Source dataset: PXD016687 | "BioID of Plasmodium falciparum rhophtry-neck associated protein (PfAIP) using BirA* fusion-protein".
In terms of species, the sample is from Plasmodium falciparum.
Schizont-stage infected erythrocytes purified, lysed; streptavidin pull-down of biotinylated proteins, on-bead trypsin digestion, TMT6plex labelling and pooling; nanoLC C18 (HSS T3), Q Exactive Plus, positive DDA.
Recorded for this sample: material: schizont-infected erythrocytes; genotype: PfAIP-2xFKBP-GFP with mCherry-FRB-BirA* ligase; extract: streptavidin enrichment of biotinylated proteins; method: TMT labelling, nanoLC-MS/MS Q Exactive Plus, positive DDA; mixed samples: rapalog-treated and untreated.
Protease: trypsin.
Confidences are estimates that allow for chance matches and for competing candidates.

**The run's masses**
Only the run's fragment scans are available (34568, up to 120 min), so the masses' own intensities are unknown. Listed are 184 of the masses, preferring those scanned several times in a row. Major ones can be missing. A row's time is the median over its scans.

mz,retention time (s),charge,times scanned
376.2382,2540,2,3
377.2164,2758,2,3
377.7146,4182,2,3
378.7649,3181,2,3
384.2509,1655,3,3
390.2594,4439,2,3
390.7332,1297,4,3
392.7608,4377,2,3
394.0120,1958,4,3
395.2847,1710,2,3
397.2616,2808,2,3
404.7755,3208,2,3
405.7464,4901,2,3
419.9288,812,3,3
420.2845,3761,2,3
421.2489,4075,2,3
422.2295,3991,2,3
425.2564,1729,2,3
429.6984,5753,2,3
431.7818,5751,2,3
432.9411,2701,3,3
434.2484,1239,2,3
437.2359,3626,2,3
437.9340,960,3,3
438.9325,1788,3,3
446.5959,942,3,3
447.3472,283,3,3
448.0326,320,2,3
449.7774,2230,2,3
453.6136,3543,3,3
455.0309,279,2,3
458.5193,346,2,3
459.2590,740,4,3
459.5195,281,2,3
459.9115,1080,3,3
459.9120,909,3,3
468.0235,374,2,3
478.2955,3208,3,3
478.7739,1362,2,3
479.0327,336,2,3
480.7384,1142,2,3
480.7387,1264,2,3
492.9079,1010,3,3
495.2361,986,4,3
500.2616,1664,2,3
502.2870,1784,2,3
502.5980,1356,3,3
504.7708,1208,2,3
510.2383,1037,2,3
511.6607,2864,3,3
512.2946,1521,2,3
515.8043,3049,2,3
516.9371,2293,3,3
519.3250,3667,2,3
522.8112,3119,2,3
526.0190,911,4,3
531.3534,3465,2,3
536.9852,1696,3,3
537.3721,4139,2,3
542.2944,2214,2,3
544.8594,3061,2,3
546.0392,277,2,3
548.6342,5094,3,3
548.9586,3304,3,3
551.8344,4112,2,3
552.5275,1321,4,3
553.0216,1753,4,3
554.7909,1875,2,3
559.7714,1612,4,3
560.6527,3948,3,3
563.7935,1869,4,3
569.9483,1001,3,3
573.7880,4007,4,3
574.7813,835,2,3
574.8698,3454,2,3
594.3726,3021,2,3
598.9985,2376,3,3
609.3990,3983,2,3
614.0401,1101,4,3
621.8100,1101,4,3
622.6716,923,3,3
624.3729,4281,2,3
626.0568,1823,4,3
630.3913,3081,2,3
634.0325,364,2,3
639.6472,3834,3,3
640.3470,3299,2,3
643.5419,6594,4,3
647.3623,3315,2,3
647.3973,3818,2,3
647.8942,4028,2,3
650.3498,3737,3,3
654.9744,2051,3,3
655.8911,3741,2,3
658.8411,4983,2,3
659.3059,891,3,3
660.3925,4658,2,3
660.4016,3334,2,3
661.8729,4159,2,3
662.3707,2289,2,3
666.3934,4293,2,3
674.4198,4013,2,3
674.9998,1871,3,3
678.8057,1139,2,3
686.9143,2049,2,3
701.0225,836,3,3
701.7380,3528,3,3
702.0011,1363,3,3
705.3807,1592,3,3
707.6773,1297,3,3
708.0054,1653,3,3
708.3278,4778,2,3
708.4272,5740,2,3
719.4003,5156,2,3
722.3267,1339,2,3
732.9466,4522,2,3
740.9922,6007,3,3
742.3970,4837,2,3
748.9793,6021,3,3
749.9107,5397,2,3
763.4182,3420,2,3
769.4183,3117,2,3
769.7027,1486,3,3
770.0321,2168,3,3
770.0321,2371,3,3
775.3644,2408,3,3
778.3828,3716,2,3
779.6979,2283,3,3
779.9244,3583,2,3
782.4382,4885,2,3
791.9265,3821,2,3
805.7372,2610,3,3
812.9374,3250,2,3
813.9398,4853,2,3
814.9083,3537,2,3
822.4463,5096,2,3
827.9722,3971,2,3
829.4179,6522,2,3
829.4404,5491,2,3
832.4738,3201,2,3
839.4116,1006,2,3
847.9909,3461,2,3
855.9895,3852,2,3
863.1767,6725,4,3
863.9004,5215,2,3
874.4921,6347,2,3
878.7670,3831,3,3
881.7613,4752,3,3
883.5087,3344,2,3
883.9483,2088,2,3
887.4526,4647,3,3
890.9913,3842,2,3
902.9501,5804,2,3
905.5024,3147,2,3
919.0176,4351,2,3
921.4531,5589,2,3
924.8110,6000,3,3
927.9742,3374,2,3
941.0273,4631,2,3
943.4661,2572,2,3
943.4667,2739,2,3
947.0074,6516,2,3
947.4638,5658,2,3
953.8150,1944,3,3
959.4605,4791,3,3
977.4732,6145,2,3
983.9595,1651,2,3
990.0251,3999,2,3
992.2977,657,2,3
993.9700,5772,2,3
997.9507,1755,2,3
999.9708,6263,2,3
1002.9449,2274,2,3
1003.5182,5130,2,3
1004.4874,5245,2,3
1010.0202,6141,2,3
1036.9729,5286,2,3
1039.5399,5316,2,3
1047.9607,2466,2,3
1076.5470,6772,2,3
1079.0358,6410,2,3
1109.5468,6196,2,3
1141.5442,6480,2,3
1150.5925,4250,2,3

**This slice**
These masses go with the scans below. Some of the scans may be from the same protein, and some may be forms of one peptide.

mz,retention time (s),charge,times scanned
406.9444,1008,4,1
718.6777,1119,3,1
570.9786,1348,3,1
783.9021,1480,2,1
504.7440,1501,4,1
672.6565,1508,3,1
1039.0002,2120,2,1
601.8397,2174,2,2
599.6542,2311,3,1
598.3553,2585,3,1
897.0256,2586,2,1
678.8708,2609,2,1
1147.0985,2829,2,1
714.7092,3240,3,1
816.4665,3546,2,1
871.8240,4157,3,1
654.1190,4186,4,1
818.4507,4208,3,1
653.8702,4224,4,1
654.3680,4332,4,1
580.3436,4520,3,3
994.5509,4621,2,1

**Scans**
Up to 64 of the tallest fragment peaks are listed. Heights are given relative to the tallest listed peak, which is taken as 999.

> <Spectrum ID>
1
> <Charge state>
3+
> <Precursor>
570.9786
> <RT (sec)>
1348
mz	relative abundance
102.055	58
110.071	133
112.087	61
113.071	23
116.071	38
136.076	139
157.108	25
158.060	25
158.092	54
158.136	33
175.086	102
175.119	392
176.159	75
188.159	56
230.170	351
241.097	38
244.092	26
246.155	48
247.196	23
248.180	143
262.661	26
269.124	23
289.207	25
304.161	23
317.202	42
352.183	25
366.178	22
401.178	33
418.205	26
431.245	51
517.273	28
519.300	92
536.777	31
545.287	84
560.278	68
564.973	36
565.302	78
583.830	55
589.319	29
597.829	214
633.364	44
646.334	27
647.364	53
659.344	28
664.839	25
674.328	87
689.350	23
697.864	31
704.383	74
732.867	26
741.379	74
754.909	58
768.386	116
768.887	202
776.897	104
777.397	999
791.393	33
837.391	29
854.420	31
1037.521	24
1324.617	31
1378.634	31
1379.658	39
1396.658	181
Peptide matches:
#1 (tmt)-SNNEYK(tmt)VNER, probability 0.99
Protein: Erythrocyte-binding antigen-175 (EBA-175, Q05644)
Assignments: imm(E) (102.055), imm(R-NH3) (112.087), imm(Y) (136.076), y_1-H2O+ (157.108), y_1-NH3+ (158.092), y_1+ (175.119), cleaved tag (230.170), a_1+ (289.207), y_2+ (304.161), b_1+ (317.202), y_3-NH3+ (401.178), y_3+ (418.205), b_2+ (431.245), y_4+ (517.273), y_6++ (519.300), b_3+ (545.287), prec-H2O+++ (564.973), prec-NH3+++ (565.302), b_6-NH3++ (589.319), b_6++ (597.829), a_4+ (646.334), b_7++ (647.364), b_4+ (674.328), y_9-NH3++ (689.350), y_9++ (697.864), b_8++ (704.383), b_5+ (837.391)

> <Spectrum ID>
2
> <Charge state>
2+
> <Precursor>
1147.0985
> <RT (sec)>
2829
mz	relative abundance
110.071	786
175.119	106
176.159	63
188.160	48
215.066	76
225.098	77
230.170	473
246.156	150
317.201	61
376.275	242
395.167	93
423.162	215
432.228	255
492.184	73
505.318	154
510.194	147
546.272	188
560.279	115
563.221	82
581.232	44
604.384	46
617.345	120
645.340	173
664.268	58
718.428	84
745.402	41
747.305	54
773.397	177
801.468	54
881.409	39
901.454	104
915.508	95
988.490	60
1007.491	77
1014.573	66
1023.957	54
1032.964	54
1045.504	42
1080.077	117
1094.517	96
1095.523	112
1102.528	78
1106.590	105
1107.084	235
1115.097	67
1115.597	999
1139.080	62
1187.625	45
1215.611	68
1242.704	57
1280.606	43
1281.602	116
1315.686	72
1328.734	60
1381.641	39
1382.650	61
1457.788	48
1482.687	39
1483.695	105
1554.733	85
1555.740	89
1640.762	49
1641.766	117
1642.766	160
Peptide matches:
#1 (tmt)-SDNVQQSGGIVNM(ox)NVEK(tmt), probability 0.99
Protein: Erythrocyte-binding antigen-175 (EBA-175, Q05644)
Assignments: cleaved tag (230.170), b_1+ (317.201), y_1+ (376.275), b_2+ (432.228), y_2+ (505.318), b_3+ (546.272), y_3+ (604.384), a_4+ (617.345), b_4+ (645.340), y_4+ (718.428), a_5+ (745.402), b_5+ (773.397), y_5-CH4SO+ (801.468), b_6+ (901.454), y_6-CH4SO+ (915.508), b_7+ (988.490), y_7-CH4SO+ (1014.573), b_8+ (1045.504), b_9+ (1102.528), prec-CH4SO++ (1115.097), a_10+ (1187.625), b_10+ (1215.611), y_11-CH4SO+ (1328.734)

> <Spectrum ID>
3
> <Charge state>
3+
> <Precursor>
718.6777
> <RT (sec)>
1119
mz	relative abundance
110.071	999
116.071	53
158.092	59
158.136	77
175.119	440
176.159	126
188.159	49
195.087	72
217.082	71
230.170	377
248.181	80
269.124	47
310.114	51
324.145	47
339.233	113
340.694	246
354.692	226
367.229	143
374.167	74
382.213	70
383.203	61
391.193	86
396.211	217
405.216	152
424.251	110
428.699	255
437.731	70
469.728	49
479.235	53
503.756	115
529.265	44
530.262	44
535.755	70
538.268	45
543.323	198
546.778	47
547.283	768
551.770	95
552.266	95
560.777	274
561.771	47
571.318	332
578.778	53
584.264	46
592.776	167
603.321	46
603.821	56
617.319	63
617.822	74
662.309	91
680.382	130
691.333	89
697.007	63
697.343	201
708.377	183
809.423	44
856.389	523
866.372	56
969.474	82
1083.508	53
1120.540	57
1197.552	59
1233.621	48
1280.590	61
Peptide matches:
#1 (tmt)-HGFHTM(ox)NNLHGDGVSER isolated at M+1, probability 0.99
Protein: Erythrocyte-binding antigen-175 (EBA-175, Q05644)
Assignments: imm(H) (110.071), y_1-NH3+ (158.092), y_1+ (175.119), int(HG) (195.087), int(SE) (217.082), cleaved tag (230.170), int(HGD) (310.114), a_1+ (339.233), b_4++ (354.692), b_1+ (367.229), y_3-NH3+ (374.167), y_3+ (391.193), b_5-H2O++ (396.211), b_5++ (405.216), b_2+ (424.251), y_8++ (428.699), b_6-H2O++ (469.728), int(NNLH) (479.235), b_7++ (535.755), a_3+ (543.323), y_5+ (547.283), b_3+ (571.318), b_8-NH3++ (584.264), b_8++ (592.776), y_6+ (662.309), a_4+ (680.382), prec-CH4SO+++ (697.007), prec-CH4SO+++ 13C (697.343), b_4+ (708.377), b_5+ (809.423), y_8+ (856.389), y_9+ (969.474), y_10+ (1083.508), b_8-CH4SO+ (1120.540), y_11+ (1197.552), y_12-CH4SO+ (1280.590)

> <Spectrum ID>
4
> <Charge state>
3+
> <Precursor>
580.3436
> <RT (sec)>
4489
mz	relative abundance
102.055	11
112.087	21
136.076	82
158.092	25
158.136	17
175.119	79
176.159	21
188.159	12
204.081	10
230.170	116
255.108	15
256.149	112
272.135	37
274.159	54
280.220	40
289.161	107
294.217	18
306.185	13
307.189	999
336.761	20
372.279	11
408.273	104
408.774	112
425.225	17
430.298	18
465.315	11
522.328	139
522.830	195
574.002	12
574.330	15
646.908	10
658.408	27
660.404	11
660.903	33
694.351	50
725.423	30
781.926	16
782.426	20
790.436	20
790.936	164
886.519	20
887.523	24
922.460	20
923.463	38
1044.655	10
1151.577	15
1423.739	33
Peptide matches:
#1 (tmt)-K(tmt)LDLDLYENR isolated at M+2, probability 0.99
Protein: Erythrocyte-binding antigen-175 (EBA-175, Q05644)
Assignments: imm(E) (102.055), imm(R-NH3) (112.087), imm(Y) (136.076), y_1-NH3+ (158.092), y_1+ (175.119), cleaved tag (230.170), y_2-NH3+ (272.135), y_2+ (289.161), b_1++ (294.217), b_3++ (408.273), b_3++ 13C (408.774), b_5++ (522.328), b_5++ 13C (522.830), b_7++ (660.404), b_7++ 13C (660.903), y_5+ (694.351), y_7+ (922.460), y_7+ 13C (923.463)

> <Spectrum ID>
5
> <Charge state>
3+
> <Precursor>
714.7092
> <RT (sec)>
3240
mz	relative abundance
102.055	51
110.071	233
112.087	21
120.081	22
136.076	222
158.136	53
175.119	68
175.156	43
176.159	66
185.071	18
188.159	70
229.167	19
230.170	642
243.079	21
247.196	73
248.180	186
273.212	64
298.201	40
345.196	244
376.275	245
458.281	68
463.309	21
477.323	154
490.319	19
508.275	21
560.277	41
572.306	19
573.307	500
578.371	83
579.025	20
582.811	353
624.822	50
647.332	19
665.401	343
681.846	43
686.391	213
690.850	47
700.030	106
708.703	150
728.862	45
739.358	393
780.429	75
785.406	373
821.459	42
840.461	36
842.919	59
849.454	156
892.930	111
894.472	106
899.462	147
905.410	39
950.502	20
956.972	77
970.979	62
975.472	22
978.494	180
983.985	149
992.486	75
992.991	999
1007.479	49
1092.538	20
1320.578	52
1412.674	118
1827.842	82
Peptide matches:
#1 (tmt)-DLDLYENRNDSTTK(tmt), probability 0.99
Protein: Erythrocyte-binding antigen-175 (EBA-175, Q05644)
Assignments: imm(E) (102.055), imm(R-NH3) (112.087), imm(Y) (136.076), cleaved tag (230.170), b_1+ (345.196), y_1+ (376.275), b_2+ (458.281), y_2+ (477.323), b_3+ (573.307), y_3+ (578.371), y_8++ (582.811), b_8++ (624.822), y_9++ (647.332), y_4+ (665.401), b_9++ (681.846), b_4+ (686.391), prec-H2O+++ (708.703), y_10++ (728.862), b_10++ (739.358), y_5+ (780.429), y_11++ (785.406), a_5+ (821.459), y_12++ (842.919), b_5+ (849.454), y_6+ (894.472), y_13++ (899.462), a_6+ (950.502), b_6+ (978.494), b_7+ (1092.538)

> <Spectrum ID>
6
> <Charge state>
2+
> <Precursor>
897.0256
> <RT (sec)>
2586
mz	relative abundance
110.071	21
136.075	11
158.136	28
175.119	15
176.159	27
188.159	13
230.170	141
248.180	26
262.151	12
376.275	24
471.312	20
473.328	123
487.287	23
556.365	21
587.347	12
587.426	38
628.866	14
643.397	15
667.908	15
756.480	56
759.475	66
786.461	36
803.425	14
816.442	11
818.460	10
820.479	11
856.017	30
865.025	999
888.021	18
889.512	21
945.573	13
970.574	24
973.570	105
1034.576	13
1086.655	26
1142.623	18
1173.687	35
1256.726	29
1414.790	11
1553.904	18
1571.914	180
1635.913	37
Peptide matches:
#1 (tmt)-K(tmt)GDVDISM(ox)PK(tmt), probability 0.99
Protein: Erythrocyte-binding antigen-175 (EBA-175, Q05644)
Assignments: cleaved tag (230.170), y_1+ (376.275), y_2+ (473.328), b_5++ (487.287), y_3-CH4SO+ (556.365), b_7++ (587.347), b_1+ (587.426), y_4-CH4SO+ (643.397), y_5-CH4SO+ (756.480), b_3+ (759.475), y_5+ (820.479), prec-CH4SO++ (865.025), prec-H2O++ (888.021), a_5+ (945.573), y_7-CH4SO+ (970.574), b_5+ (973.570), y_7+ (1034.576), b_6+ (1086.655), y_9-CH4SO+ (1142.623), b_7+ (1173.687), b_8-CH4SO+ (1256.726)

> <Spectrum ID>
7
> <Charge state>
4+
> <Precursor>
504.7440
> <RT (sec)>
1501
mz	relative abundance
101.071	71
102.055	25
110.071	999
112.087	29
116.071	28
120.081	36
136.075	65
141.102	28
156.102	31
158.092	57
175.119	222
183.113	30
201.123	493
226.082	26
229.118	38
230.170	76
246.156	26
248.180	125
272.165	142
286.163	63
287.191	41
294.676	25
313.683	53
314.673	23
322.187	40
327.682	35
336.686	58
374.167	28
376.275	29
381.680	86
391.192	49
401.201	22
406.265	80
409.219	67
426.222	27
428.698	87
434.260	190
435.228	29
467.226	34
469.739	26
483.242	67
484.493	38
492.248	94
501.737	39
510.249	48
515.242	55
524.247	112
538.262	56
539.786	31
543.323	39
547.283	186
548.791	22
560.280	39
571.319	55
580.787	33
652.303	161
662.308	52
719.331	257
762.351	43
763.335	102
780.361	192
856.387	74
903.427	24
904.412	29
Peptide matches:
#1 (tmt)-GFHTM(ox)NNLHGDGVSER, probability 0.99
Protein: Erythrocyte-binding antigen-175 (EBA-175, Q05644)
Assignments: imm(E) (102.055), imm(H) (110.071), imm(R-NH3) (112.087), imm(F) (120.081), y_1-NH3+ (158.092), y_1+ (175.119), cleaved tag (230.170), b_3++ (286.163), b_1+ (287.191), b_4-H2O++ (327.682), b_4++ (336.686), y_3-NH3+ (374.167), y_3+ (391.192), b_5-H2O++ (401.201), a_2+ (406.265), y_8++ (428.698), b_2+ (434.260), b_6++ (467.226), b_7-H2O++ (515.242), b_7++ (524.247), a_3+ (543.323), y_5+ (547.283), b_3+ (571.319), b_8++ (580.787), y_6+ (662.308), y_7+ (719.331), y_8+ (856.387)

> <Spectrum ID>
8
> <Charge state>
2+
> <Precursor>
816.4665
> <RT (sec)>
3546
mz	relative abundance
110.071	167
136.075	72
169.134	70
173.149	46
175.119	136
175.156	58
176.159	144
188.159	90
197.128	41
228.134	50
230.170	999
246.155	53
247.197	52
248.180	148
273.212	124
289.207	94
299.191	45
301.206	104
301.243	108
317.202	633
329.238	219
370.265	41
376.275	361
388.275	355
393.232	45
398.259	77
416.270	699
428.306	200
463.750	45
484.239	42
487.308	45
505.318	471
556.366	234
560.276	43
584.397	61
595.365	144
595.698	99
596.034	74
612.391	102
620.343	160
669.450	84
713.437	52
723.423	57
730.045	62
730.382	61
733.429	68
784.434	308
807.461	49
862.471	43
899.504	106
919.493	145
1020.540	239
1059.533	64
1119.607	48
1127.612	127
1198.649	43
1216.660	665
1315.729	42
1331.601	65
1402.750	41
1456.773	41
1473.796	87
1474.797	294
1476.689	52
Peptide matches:
#1 (tmt)-SVPVTGEIDEK(tmt), probability 0.99
Protein: Erythrocyte-binding antigen-175 (EBA-175, Q05644)
Assignments: int(VP-CO) (169.134), int(VP) (197.128), cleaved tag (230.170), a_1+ (289.207), b_1+ (317.202), y_1+ (376.275), a_2+ (388.275), b_2-H2O+ (398.259), b_2+ (416.270), int(PVTGE) (484.239), y_2-H2O+ (487.308), y_2+ (505.318), a_4+ (584.397), b_4+ (612.391), y_3+ (620.343), b_5+ (713.437), y_4+ (733.429), prec-H2O++ (807.461), y_5+ (862.471), b_7+ (899.504), y_6+ (919.493), y_7+ (1020.540), y_8+ (1119.607), b_9+ (1127.612), y_9-H2O+ (1198.649), y_9+ (1216.660), y_10+ (1315.729)

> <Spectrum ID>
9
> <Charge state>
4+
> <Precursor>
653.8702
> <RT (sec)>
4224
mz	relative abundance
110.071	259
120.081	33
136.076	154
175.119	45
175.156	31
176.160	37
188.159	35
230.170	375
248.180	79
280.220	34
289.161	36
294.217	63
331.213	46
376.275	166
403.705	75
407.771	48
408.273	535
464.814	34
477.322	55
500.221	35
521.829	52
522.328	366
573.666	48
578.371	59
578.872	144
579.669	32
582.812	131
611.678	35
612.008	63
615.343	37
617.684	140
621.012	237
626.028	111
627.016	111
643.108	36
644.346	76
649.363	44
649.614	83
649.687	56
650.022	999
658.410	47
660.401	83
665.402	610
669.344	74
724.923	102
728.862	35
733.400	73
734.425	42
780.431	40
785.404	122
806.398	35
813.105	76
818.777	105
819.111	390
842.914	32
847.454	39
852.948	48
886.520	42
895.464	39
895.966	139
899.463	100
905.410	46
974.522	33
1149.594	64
Relative to scan 5, the neutral mass is about 470.35 Da heavier. Shared peaks include that scan's y_3+, y_4+, y_5+, y_8++, y_10++, y_11++, y_12++ and y_13++. Moved by the same mass, divided by the ion's charge: scan 5's b_10++ to 974.522 (b_12++ here).
Peptide matches:
#1 (tmt)-K(tmt)LDLDLYENRNDSTTK(tmt), probability 0.99
Protein: Erythrocyte-binding antigen-175 (EBA-175, Q05644)
Assignments: imm(Y) (136.076), cleaved tag (230.170), b_1++ (294.217), y_1+ (376.275), b_3++ (408.273), b_4++ (464.814), y_2+ (477.322), int(NRND) (500.221), b_5++ (522.328), b_10+++ (573.666), y_3+ (578.371), b_6++ (578.872), y_8++ (582.812), b_11+++ (611.678), b_11+++ 13C (612.008), prec-H2O++++ (649.363), prec-NH3++++ (649.614), b_12+++ (650.022), b_7++ (660.401), y_4+ (665.402), b_8++ (724.923), y_10++ (728.862), y_5+ (780.431), y_11++ (785.404), y_12++ (842.914), y_13++ (899.463), b_12++ (974.522)

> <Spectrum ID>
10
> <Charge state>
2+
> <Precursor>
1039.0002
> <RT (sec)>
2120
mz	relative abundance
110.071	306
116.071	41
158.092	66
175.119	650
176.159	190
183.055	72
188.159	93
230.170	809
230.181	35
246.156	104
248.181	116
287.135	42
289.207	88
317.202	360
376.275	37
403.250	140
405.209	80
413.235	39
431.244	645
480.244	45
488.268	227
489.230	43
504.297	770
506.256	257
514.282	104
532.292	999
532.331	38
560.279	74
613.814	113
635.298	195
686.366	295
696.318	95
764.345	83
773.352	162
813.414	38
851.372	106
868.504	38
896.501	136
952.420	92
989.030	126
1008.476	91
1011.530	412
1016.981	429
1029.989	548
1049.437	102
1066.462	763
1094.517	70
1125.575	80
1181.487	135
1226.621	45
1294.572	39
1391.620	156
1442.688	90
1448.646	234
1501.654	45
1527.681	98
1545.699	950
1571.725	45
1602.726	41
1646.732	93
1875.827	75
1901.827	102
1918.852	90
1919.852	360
Peptide matches:
#1 (tmt)-SNTPGPLDNTSEETTER, probability 0.99
Protein: Erythrocyte-binding antigen-175 (EBA-175, Q05644)
Assignments: y_1-NH3+ (158.092), y_1+ (175.119), cleaved tag (230.170), y_2-NH3+ (287.135), a_1+ (289.207), b_1+ (317.202), a_2+ (403.250), y_3+ (405.209), b_2-H2O+ (413.235), b_2+ (431.244), int(PGPLD) (480.244), y_4-NH3+ (489.230), a_3+ (504.297), y_4+ (506.256), b_3-H2O+ (514.282), b_3+ (532.292), y_5+ (635.298), b_5+ (686.366), y_12++ (696.318), y_6+ (764.345), y_14++ (773.352), y_7+ (851.372), a_7+ (868.504), b_7+ (896.501), y_8+ (952.420), b_8+ (1011.530), prec-H2O++ (1029.989), y_9-NH3+ (1049.437), y_9+ (1066.462), b_9+ (1125.575), y_10+ (1181.487), b_10+ (1226.621), y_11+ (1294.572), y_12+ (1391.620), b_12+ (1442.688), y_13+ (1448.646), y_14-H2O+ (1527.681), y_14+ (1545.699), b_13+ (1571.725)

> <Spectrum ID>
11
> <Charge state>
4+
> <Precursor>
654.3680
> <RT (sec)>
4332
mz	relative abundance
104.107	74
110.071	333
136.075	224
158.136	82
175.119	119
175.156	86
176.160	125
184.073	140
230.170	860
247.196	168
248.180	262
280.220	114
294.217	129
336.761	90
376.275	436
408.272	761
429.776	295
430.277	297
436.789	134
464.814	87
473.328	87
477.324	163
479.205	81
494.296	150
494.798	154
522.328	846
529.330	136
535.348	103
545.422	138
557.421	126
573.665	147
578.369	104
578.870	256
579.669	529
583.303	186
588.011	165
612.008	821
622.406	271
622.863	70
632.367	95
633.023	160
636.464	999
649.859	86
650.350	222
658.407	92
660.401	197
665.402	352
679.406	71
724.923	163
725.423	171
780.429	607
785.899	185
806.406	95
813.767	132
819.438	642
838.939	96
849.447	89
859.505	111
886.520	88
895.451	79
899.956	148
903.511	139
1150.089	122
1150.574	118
Peptide matches:
#1 (tmt)-K(tmt)LDLDLYENRN(deam)DSTTK(tmt) isolated at M+1, probability 0.85
Protein: Erythrocyte-binding antigen-175 (EBA-175, Q05644)
Assignments: imm(Y) (136.075), cleaved tag (230.170), b_1++ (294.217), y_1+ (376.275), b_3++ (408.272), b_4++ (464.814), y_2+ (477.324), b_5++ (522.328), b_10+++ (573.665), y_3+ (578.369), b_6++ (578.870), y_8++ (583.303), b_11+++ (612.008), prec-NH3++++ (649.859), b_12+++ (650.350), b_7++ (660.401), y_4+ (665.402), b_8++ (724.923), b_8++ 13C (725.423), y_5+ (780.429), y_11++ (785.899), y_6+ (895.451), y_13++ (899.956)

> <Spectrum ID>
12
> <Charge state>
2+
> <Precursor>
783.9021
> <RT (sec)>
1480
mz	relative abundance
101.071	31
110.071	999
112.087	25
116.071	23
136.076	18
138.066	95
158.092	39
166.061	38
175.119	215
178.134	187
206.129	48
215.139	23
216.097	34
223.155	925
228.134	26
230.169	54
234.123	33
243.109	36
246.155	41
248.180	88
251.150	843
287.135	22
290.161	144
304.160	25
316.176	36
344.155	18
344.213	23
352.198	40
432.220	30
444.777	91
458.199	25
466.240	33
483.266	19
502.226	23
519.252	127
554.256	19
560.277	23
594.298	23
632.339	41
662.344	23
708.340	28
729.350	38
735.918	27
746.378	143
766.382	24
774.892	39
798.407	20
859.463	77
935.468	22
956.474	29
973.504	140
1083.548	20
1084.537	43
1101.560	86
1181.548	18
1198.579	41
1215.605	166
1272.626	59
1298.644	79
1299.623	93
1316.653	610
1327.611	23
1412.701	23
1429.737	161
Peptide matches:
#1 HLTNQNINISQER, probability 0.99
Protein: Erythrocyte-binding antigen-175 (EBA-175, Q05644)
Assignments: imm(Q) (101.071), imm(H) (110.071), imm(R-NH3) (112.087), y_1-NH3+ (158.092), y_1+ (175.119), int(LT) (215.139), int(TN) (216.097), a_2+ (223.155), int(NI) (228.134), int(NQ) (243.109), b_2+ (251.150), y_2-NH3+ (287.135), y_2+ (304.160), int(TNQ) (344.155), b_3+ (352.198), y_3+ (432.220), int(TNQN) (458.199), b_4+ (466.240), y_4-NH3+ (502.226), y_4+ (519.252), b_5+ (594.298), y_5+ (632.339), b_6+ (708.340), y_6-NH3+ (729.350), y_6+ (746.378), prec-H2O++ (774.892), y_7+ (859.463), b_8+ (935.468), y_8-NH3+ (956.474), y_8+ (973.504), y_9-H2O+ (1083.548), y_9-NH3+ (1084.537), y_9+ (1101.560), y_10-NH3+ (1198.579), y_10+ (1215.605), y_11-H2O+ (1298.644), y_11-NH3+ (1299.623), y_11+ (1316.653), y_12-NH3+ (1412.701), y_12+ (1429.737)

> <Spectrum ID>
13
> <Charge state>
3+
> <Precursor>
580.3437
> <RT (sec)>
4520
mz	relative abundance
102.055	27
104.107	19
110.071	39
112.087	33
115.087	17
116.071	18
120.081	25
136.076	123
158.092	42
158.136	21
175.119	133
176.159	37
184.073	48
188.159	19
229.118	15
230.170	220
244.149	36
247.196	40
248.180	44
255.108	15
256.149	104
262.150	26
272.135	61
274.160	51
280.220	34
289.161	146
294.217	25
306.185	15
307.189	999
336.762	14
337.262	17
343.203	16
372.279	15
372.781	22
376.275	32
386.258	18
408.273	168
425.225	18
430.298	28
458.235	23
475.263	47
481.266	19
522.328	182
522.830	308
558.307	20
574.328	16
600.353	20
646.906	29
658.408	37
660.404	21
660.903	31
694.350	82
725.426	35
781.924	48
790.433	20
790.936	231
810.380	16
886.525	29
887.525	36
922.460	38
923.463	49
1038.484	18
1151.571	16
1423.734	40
Peptide matches:
#1 (tmt)-K(tmt)LDLDLYENR isolated at M+2, probability 0.99
Protein: Erythrocyte-binding antigen-175 (EBA-175, Q05644)
Assignments: imm(E) (102.055), imm(R-NH3) (112.087), imm(Y) (136.076), y_1-NH3+ (158.092), y_1+ (175.119), cleaved tag (230.170), y_2-NH3+ (272.135), y_2+ (289.161), b_1++ (294.217), b_3++ (408.273), b_5++ (522.328), b_5++ 13C (522.830), b_7++ (660.404), b_7++ 13C (660.903), y_5+ (694.350), y_7+ (922.460), y_7+ 13C (923.463)

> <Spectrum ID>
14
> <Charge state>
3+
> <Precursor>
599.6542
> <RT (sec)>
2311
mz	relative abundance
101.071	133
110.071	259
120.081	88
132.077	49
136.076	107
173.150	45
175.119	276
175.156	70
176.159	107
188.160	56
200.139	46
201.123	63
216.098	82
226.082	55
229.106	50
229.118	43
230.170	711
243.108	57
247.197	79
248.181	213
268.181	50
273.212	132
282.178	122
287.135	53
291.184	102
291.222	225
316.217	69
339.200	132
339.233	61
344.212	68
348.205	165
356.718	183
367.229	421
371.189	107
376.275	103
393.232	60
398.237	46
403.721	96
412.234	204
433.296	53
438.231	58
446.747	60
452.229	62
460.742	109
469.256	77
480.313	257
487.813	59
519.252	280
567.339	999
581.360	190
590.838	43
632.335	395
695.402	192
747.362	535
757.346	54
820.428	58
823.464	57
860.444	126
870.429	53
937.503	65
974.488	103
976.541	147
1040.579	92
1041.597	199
Relative to scan 12, the neutral mass is about 230.15 Da heavier. Shared peaks include scan 12's y_1+, y_4+ and y_5+.
Peptide matches:
#1 (tmt)-HLTNQNIN(deam)ISQER, probability 0.99
Protein: Erythrocyte-binding antigen-175 (EBA-175, Q05644)
Assignments: imm(Q) (101.071), imm(H) (110.071), y_1+ (175.119), int(IS) (201.123), int(TN) (216.098), int(IN(deam)) (229.118), cleaved tag (230.170), int(NQ) (243.108), b_3-H2O++ (282.178), y_2-NH3+ (287.135), b_3++ (291.184), b_4-H2O++ (339.200), a_1+ (339.233), b_4++ (348.205), b_1+ (367.229), b_5-NH3++ (403.721), b_5++ (412.234), b_6-NH3++ (460.742), b_6++ (469.256), b_2+ (480.313), y_4+ (519.252), b_3+ (581.360), y_5+ (632.335), b_4+ (695.402), y_6+ (747.362), b_5+ (823.464), y_7+ (860.444), b_6+ (937.503), y_8+ (974.488)

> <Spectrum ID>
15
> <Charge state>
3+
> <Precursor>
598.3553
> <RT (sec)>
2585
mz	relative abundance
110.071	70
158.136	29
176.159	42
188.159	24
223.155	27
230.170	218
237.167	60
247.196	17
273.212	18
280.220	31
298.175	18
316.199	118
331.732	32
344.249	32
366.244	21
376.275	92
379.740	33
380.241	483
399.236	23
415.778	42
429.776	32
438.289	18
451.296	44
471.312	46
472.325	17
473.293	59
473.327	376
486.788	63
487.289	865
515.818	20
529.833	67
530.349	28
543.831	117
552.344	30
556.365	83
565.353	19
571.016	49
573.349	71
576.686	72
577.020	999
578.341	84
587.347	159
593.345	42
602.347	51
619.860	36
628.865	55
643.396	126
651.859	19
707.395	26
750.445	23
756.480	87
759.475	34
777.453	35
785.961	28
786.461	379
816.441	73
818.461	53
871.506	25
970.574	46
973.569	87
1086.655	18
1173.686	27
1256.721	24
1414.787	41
Same neutral mass as scan 6, at another charge and at about the same time. Shared peaks include that scan's b_3+, b_5+, b_5++, b_6+, b_7+, b_7++, y_1+ and y_2+.
Peptide matches:
#1 (tmt)-K(tmt)GDVDISM(ox)PK(tmt), probability 0.99
Protein: Erythrocyte-binding antigen-175 (EBA-175, Q05644)
Assignments: cleaved tag (230.170), y_2++ (237.167), y_1+ (376.275), b_3++ (380.241), b_4++ (429.776), y_2+ (473.327), b_5++ (487.289), b_6++ (543.831), y_3-CH4SO+ (556.365), prec-CH4SO+++ (577.020), b_7-H2O++ (578.341), b_7++ (587.347), y_4-CH4SO+ (643.396), b_8-H2O++ (651.859), y_4+ (707.395), y_5-CH4SO+ (756.480), b_3+ (759.475), y_6-CH4SO+ (871.506), y_7-CH4SO+ (970.574), b_5+ (973.569), b_6+ (1086.655), b_7+ (1173.686), b_8-CH4SO+ (1256.721)

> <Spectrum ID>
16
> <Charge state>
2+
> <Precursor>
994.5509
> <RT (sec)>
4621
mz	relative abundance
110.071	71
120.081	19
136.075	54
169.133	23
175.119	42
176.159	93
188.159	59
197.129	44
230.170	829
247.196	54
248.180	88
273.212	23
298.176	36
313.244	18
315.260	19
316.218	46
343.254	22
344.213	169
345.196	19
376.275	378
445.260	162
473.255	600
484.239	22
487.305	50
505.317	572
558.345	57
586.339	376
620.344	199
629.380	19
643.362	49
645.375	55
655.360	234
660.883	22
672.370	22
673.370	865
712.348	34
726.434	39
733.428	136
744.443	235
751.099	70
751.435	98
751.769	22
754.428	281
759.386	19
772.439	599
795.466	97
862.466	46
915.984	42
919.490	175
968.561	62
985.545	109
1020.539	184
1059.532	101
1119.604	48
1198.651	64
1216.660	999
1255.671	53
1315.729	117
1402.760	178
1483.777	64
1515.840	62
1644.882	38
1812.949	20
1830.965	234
Against scan 8, this peptide measures about 356.17 Da heavier. Recurring here: that scan's y_3+, y_4+, y_5+, y_6+, y_7+, y_8+, y_9+ and y_10+. Shifted by that mass: that scan's b_1+ to 673.370 (b_4+ here), b_2+ to 772.439 (b_5+ here), b_4+ to 968.561 (b_7+ here), b_7+ to 1255.671 (b_10+ here), b_9+ to 1483.777 (b_12+ here).
Peptide matches:
#1 (tmt)-NEISVPVTGEIDEK(tmt), probability 0.99
Protein: Erythrocyte-binding antigen-175 (EBA-175, Q05644)
Assignments: int(VP-CO) (169.133), int(VP) (197.129), cleaved tag (230.170), int(PVT) (298.176), a_1+ (316.218), b_1+ (344.213), y_1+ (376.275), a_2+ (445.260), b_2+ (473.255), int(PVTGE) (484.239), y_2-H2O+ (487.305), y_2+ (505.317), a_3+ (558.345), b_3+ (586.339), y_3+ (620.344), a_4+ (645.375), b_4-H2O+ (655.360), b_4+ (673.370), y_4+ (733.428), a_5+ (744.443), b_5-H2O+ (754.428), b_5+ (772.439), y_5+ (862.466), y_6+ (919.490), b_7+ (968.561), prec-H2O++ (985.545), y_7+ (1020.539), y_8+ (1119.604), y_9-H2O+ (1198.651), y_9+ (1216.660), b_10+ (1255.671), y_10+ (1315.729), y_11+ (1402.760), b_12+ (1483.777), y_12+ (1515.840), y_13+ (1644.882)

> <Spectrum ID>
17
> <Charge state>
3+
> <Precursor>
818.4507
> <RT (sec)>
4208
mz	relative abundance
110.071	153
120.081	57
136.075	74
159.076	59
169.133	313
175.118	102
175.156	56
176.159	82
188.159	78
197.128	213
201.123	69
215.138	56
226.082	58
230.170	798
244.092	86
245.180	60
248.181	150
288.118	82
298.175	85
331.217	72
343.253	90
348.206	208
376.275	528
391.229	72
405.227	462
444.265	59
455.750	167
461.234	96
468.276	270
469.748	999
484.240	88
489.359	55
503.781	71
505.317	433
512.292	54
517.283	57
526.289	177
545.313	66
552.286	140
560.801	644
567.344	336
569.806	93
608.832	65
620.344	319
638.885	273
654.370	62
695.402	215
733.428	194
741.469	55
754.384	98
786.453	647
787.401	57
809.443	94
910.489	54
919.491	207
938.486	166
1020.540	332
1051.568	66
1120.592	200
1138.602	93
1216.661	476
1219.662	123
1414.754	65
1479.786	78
Compared with scan 16, this peptide measures about 465.24 Da heavier. The peaks in common include that scan's y_1+, y_2+, y_3+, y_4+, y_6+, y_7+ and y_9+. Shifted by that mass: scan 16's b_1+ to 809.443 (b_5+ here), b_2+ to 938.486 (b_6+ here), b_3+ to 1051.568 (b_7+ here), b_4+ to 1138.602 (b_8+ here).
Peptide matches:
#1 (tmt)-THVQNEISVPVTGEIDEK(tmt), probability 0.99
Protein: Erythrocyte-binding antigen-175 (EBA-175, Q05644)
Assignments: imm(H) (110.071), int(TG) (159.076), int(VP-CO) (169.133), int(VP) (197.128), int(IS) (201.123), int(NE-H2O) (226.082), cleaved tag (230.170), int(NE) (244.092), int(TGE) (288.118), int(PVT) (298.175), b_1+ (331.217), b_4++ (348.206), y_1+ (376.275), b_5++ (405.227), b_6-NH3++ (461.234), b_2+ (468.276), b_6++ (469.748), int(PVTGE) (484.240), y_2+ (505.317), b_7-H2O++ (517.283), b_7++ (526.289), b_8-H2O++ (560.801), b_3+ (567.344), b_8++ (569.806), y_9++ (608.832), y_3+ (620.344), b_4+ (695.402), y_4+ (733.428), b_5+ (809.443), a_6+ (910.489), y_6+ (919.491), b_6+ (938.486), y_7+ (1020.540), b_7+ (1051.568), b_8-H2O+ (1120.592), b_8+ (1138.602), y_9+ (1216.661), b_9-H2O+ (1219.662)

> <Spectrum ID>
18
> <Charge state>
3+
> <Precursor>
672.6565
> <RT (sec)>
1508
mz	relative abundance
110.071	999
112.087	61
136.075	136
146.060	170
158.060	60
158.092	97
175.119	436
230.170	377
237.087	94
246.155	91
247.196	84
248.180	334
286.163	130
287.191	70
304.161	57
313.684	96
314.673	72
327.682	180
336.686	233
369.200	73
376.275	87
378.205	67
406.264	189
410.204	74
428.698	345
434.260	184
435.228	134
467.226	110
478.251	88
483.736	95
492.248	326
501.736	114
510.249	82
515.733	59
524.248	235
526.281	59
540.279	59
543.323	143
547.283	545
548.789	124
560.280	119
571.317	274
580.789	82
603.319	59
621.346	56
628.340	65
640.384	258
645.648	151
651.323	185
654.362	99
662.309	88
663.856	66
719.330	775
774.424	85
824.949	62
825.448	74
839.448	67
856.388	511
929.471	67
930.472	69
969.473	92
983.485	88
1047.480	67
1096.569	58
Same neutral mass as scan 7, at another charge and at about the same time. Shared peaks include that scan's b_7++, b_8++, y_1+, y_5+, y_6+, y_7+, y_8+ and y_8++.
Peptide matches:
#1 (tmt)-GFHTM(ox)NNLHGDGVSER, probability 0.99
Protein: Erythrocyte-binding antigen-175 (EBA-175, Q05644)
Assignments: imm(H) (110.071), imm(R-NH3) (112.087), y_1-NH3+ (158.092), y_1+ (175.119), cleaved tag (230.170), b_3++ (286.163), b_1+ (287.191), y_2+ (304.161), b_4-H2O++ (327.682), b_4++ (336.686), a_2+ (406.264), b_5++ (410.204), y_8++ (428.698), b_2+ (434.260), b_6++ (467.226), b_7-NH3++ (515.733), b_7++ (524.248), a_3+ (543.323), y_5+ (547.283), b_3+ (571.317), b_8++ (580.789), prec-CH4SO+++ (651.323), y_6+ (662.309), y_7+ (719.330), y_8+ (856.388), y_9+ (969.473), b_7-CH4SO+ (983.485), b_7+ (1047.480), b_8-CH4SO+ (1096.569)

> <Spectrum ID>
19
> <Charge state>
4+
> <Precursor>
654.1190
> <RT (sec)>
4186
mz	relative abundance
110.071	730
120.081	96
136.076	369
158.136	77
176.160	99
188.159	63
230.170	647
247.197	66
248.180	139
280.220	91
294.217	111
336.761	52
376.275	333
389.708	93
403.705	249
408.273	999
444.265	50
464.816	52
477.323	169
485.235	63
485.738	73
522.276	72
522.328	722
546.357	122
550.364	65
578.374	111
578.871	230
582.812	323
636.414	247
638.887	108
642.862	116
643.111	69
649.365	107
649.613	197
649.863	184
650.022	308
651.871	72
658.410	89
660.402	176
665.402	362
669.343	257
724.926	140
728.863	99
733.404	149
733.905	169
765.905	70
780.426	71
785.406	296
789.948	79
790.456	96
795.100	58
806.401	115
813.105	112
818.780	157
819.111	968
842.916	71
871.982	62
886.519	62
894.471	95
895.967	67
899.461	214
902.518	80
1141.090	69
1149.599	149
Peptide matches:
#1 (tmt)-K(tmt)LDLDLYENRNDSTTK(tmt) isolated at M+1, probability 0.99
Protein: Erythrocyte-binding antigen-175 (EBA-175, Q05644)
Assignments: imm(Y) (136.076), cleaved tag (230.170), b_1++ (294.217), y_1+ (376.275), b_3++ (408.273), b_4++ (464.816), y_2+ (477.323), b_5++ (522.328), y_3+ (578.374), b_6++ (578.871), y_8++ (582.812), prec-H2O++++ (649.365), prec-NH3++++ (649.613), prec-NH3++++ 13C (649.863), b_12+++ (650.022), b_7++ (660.402), y_4+ (665.402), b_8++ (724.926), y_10++ (728.863), y_5+ (780.426), y_11++ (785.406), y_12++ (842.916), y_6+ (894.471), y_13++ (899.461)

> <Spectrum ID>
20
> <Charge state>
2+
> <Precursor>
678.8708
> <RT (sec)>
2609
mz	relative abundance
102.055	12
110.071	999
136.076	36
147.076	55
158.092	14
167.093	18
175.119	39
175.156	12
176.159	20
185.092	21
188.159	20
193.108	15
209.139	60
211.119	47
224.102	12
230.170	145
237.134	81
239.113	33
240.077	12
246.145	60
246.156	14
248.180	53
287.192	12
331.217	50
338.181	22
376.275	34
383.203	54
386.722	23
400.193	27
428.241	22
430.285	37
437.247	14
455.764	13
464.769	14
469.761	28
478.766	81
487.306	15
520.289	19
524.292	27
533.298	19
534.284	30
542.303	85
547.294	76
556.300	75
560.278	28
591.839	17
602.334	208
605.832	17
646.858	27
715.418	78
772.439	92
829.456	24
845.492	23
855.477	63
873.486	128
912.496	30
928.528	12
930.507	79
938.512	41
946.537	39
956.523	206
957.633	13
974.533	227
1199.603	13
Peptide matches:
#1 (tmt)-TVGDLGTTHVQ, probability 0.99
Protein: Erythrocyte-binding antigen-175 (EBA-175, Q05644)
Assignments: imm(H) (110.071), y_1+ (147.076), int(HV-CO) (209.139), int(TH-CO) (211.119), cleaved tag (230.170), int(HV) (237.134), int(TH) (239.113), y_2+ (246.145), b_1+ (331.217), int(THV) (338.181), y_3+ (383.203), b_2+ (430.285), b_3+ (487.306), b_9-H2O++ (547.294), b_9++ (556.300), b_4+ (602.334), b_10++ (605.832), b_5+ (715.418), b_6+ (772.439), a_7+ (845.492), b_7-H2O+ (855.477), b_7+ (873.486), a_8+ (946.537), b_8-H2O+ (956.523), b_8+ (974.533)

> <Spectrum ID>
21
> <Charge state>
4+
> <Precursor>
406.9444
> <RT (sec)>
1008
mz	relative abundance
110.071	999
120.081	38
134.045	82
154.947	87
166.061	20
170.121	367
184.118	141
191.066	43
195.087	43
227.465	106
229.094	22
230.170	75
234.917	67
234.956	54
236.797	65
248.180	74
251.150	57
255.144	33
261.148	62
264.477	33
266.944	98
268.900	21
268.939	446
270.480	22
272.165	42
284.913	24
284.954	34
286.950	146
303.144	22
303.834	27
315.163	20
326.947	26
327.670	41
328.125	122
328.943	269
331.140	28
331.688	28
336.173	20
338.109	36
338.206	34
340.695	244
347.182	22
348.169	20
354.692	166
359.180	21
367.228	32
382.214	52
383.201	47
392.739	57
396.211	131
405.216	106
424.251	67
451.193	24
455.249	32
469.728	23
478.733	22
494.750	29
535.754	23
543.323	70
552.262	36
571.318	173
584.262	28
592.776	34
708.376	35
Peptide matches:
#1 (tmt)-HGFHTM(ox)NNLHGD, probability 0.99
Protein: Erythrocyte-binding antigen-175 (EBA-175, Q05644)
Assignments: imm(H) (110.071), imm(F) (120.081), y_1+ (134.045), b_1++ (184.118), y_2+ (191.066), int(HG) (195.087), int(NN) (229.094), cleaved tag (230.170), b_4+++ (236.797), int(LH) (251.150), b_5+++ (270.480), y_3+ (328.125), b_4++ (354.692), b_1+ (367.228), b_5-H2O++ (396.211), b_5++ (405.216), b_2+ (424.251), b_6-H2O++ (469.728), b_6++ (478.733), b_7++ (535.754), a_3+ (543.323), b_3+ (571.318), b_8-NH3++ (584.262), b_8++ (592.776), b_4+ (708.376)

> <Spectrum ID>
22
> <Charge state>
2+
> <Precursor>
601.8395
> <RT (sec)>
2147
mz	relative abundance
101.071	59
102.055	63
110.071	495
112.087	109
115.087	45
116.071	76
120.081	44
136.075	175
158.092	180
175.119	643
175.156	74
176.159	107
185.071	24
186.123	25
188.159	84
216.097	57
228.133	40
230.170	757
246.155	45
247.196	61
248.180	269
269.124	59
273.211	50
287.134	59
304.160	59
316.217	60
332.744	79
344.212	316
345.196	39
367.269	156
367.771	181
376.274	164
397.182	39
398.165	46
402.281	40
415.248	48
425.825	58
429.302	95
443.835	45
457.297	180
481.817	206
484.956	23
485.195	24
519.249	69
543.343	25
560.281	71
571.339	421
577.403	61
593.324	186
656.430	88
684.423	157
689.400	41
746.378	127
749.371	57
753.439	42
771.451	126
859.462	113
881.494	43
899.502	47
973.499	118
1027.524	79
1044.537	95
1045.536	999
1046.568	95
Relative to scan 12, this peptide measures about 364.13 Da lighter. Shared peaks include that scan's y_1+, y_2+, y_4+, y_6+ and y_7+. Moved by the same mass: that scan's b_6+ to 344.212 (b_1+ here), b_8+ to 571.339 (b_3+ here).
Peptide matches:
#1 (tmt)-NINISQER, probability 0.99
Protein: Erythrocyte-binding antigen-175 (EBA-175, Q05644)
Assignments: imm(Q) (101.071), imm(E) (102.055), imm(R-NH3) (112.087), y_1-NH3+ (158.092), y_1+ (175.119), cleaved tag (230.170), y_2-NH3+ (287.134), y_2+ (304.160), a_1+ (316.217), b_1+ (344.212), a_2+ (429.302), b_2+ (457.297), y_4+ (519.249), a_3+ (543.343), b_3+ (571.339), prec-NH3++ (593.324), a_4+ (656.430), b_4+ (684.423), y_6+ (746.378), b_5-H2O+ (753.439), b_5+ (771.451), y_7+ (859.462)

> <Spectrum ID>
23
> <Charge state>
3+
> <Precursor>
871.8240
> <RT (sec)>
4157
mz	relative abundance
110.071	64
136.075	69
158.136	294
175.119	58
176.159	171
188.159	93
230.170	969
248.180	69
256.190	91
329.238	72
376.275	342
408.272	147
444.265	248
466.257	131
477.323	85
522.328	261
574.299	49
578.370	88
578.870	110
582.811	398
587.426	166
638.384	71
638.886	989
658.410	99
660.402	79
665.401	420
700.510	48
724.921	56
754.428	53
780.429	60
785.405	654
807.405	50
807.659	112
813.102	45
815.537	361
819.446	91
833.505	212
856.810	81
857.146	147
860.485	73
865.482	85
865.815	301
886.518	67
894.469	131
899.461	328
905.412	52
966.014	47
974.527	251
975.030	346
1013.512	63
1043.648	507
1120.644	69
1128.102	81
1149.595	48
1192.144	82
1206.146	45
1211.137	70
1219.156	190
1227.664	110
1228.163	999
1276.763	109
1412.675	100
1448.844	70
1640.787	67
Peptide matches:
#1 (tmt)-K(tmt)LDLDLYENRNDSTTK(tmt) isolated at M+1, probability 0.99
Protein: Erythrocyte-binding antigen-175 (EBA-175, Q05644)
Assignments: imm(Y) (136.075), cleaved tag (230.170), y_1+ (376.275), b_3++ (408.272), y_2+ (477.323), b_5++ (522.328), y_8-NH3++ (574.299), y_3+ (578.370), b_6++ (578.870), y_8++ (582.811), b_1+ (587.426), b_7++ (660.402), y_4+ (665.401), b_2+ (700.510), b_8++ (724.921), y_5+ (780.429), y_11++ (785.405), b_3+ (815.537), prec-H2O+++ (865.482), prec-NH3+++ (865.815), y_6+ (894.469), y_13++ (899.461), b_12-NH3++ (966.014), b_12++ (974.527), b_12++ 13C (975.030), y_15++ (1013.512), b_5+ (1043.648), b_8+ (1448.844)

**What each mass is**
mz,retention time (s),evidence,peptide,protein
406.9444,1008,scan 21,(tmt)-HGFHTM(ox)NNLHGD,EBA-175
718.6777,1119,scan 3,(tmt)-HGFHTM(ox)NNLHGDGVSER isolated at M+1,EBA-175
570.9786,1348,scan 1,(tmt)-SNNEYK(tmt)VNER,EBA-175
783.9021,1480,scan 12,HLTNQNINISQER,EBA-175
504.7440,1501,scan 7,(tmt)-GFHTM(ox)NNLHGDGVSER,EBA-175
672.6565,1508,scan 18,(tmt)-GFHTM(ox)NNLHGDGVSER,EBA-175
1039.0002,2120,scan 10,(tmt)-SNTPGPLDNTSEETTER,EBA-175
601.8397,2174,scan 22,(tmt)-NINISQER,EBA-175
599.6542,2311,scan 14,(tmt)-HLTNQNIN(deam)ISQER,EBA-175
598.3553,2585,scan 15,(tmt)-K(tmt)GDVDISM(ox)PK(tmt),EBA-175
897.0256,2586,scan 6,(tmt)-K(tmt)GDVDISM(ox)PK(tmt),EBA-175
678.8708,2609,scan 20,(tmt)-TVGDLGTTHVQ,EBA-175
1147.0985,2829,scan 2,(tmt)-SDNVQQSGGIVNM(ox)NVEK(tmt),EBA-175
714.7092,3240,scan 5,(tmt)-DLDLYENRNDSTTK(tmt),EBA-175
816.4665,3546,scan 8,(tmt)-SVPVTGEIDEK(tmt),EBA-175
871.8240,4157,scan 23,(tmt)-K(tmt)LDLDLYENRNDSTTK(tmt) isolated at M+1,EBA-175
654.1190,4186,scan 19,(tmt)-K(tmt)LDLDLYENRNDSTTK(tmt) isolated at M+1,EBA-175
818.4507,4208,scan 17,(tmt)-THVQNEISVPVTGEIDEK(tmt),EBA-175
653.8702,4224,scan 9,(tmt)-K(tmt)LDLDLYENRNDSTTK(tmt),EBA-175
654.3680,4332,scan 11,(tmt)-K(tmt)LDLDLYENRN(deam)DSTTK(tmt) isolated at M+1,EBA-175
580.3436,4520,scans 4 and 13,(tmt)-K(tmt)LDLDLYENR isolated at M+2,EBA-175
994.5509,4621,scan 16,(tmt)-NEISVPVTGEIDEK(tmt),EBA-175

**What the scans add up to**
- Scans 1, 2, 3, 4, 5, 6, 7, 8, 9, 10, 11, 12, 13, 14, 15, 16, 17, 18, 19, 20, 21, 22 and 23: 16 peptides of Erythrocyte-binding antigen-175 (EBA-175, Q05644). These scans cover residues 964-973, 1021-1037, 1071-1087, 1089-1098, 1174-1198, 1246-1258, 1263-1279 and 1323-1338 of its 1421 residues.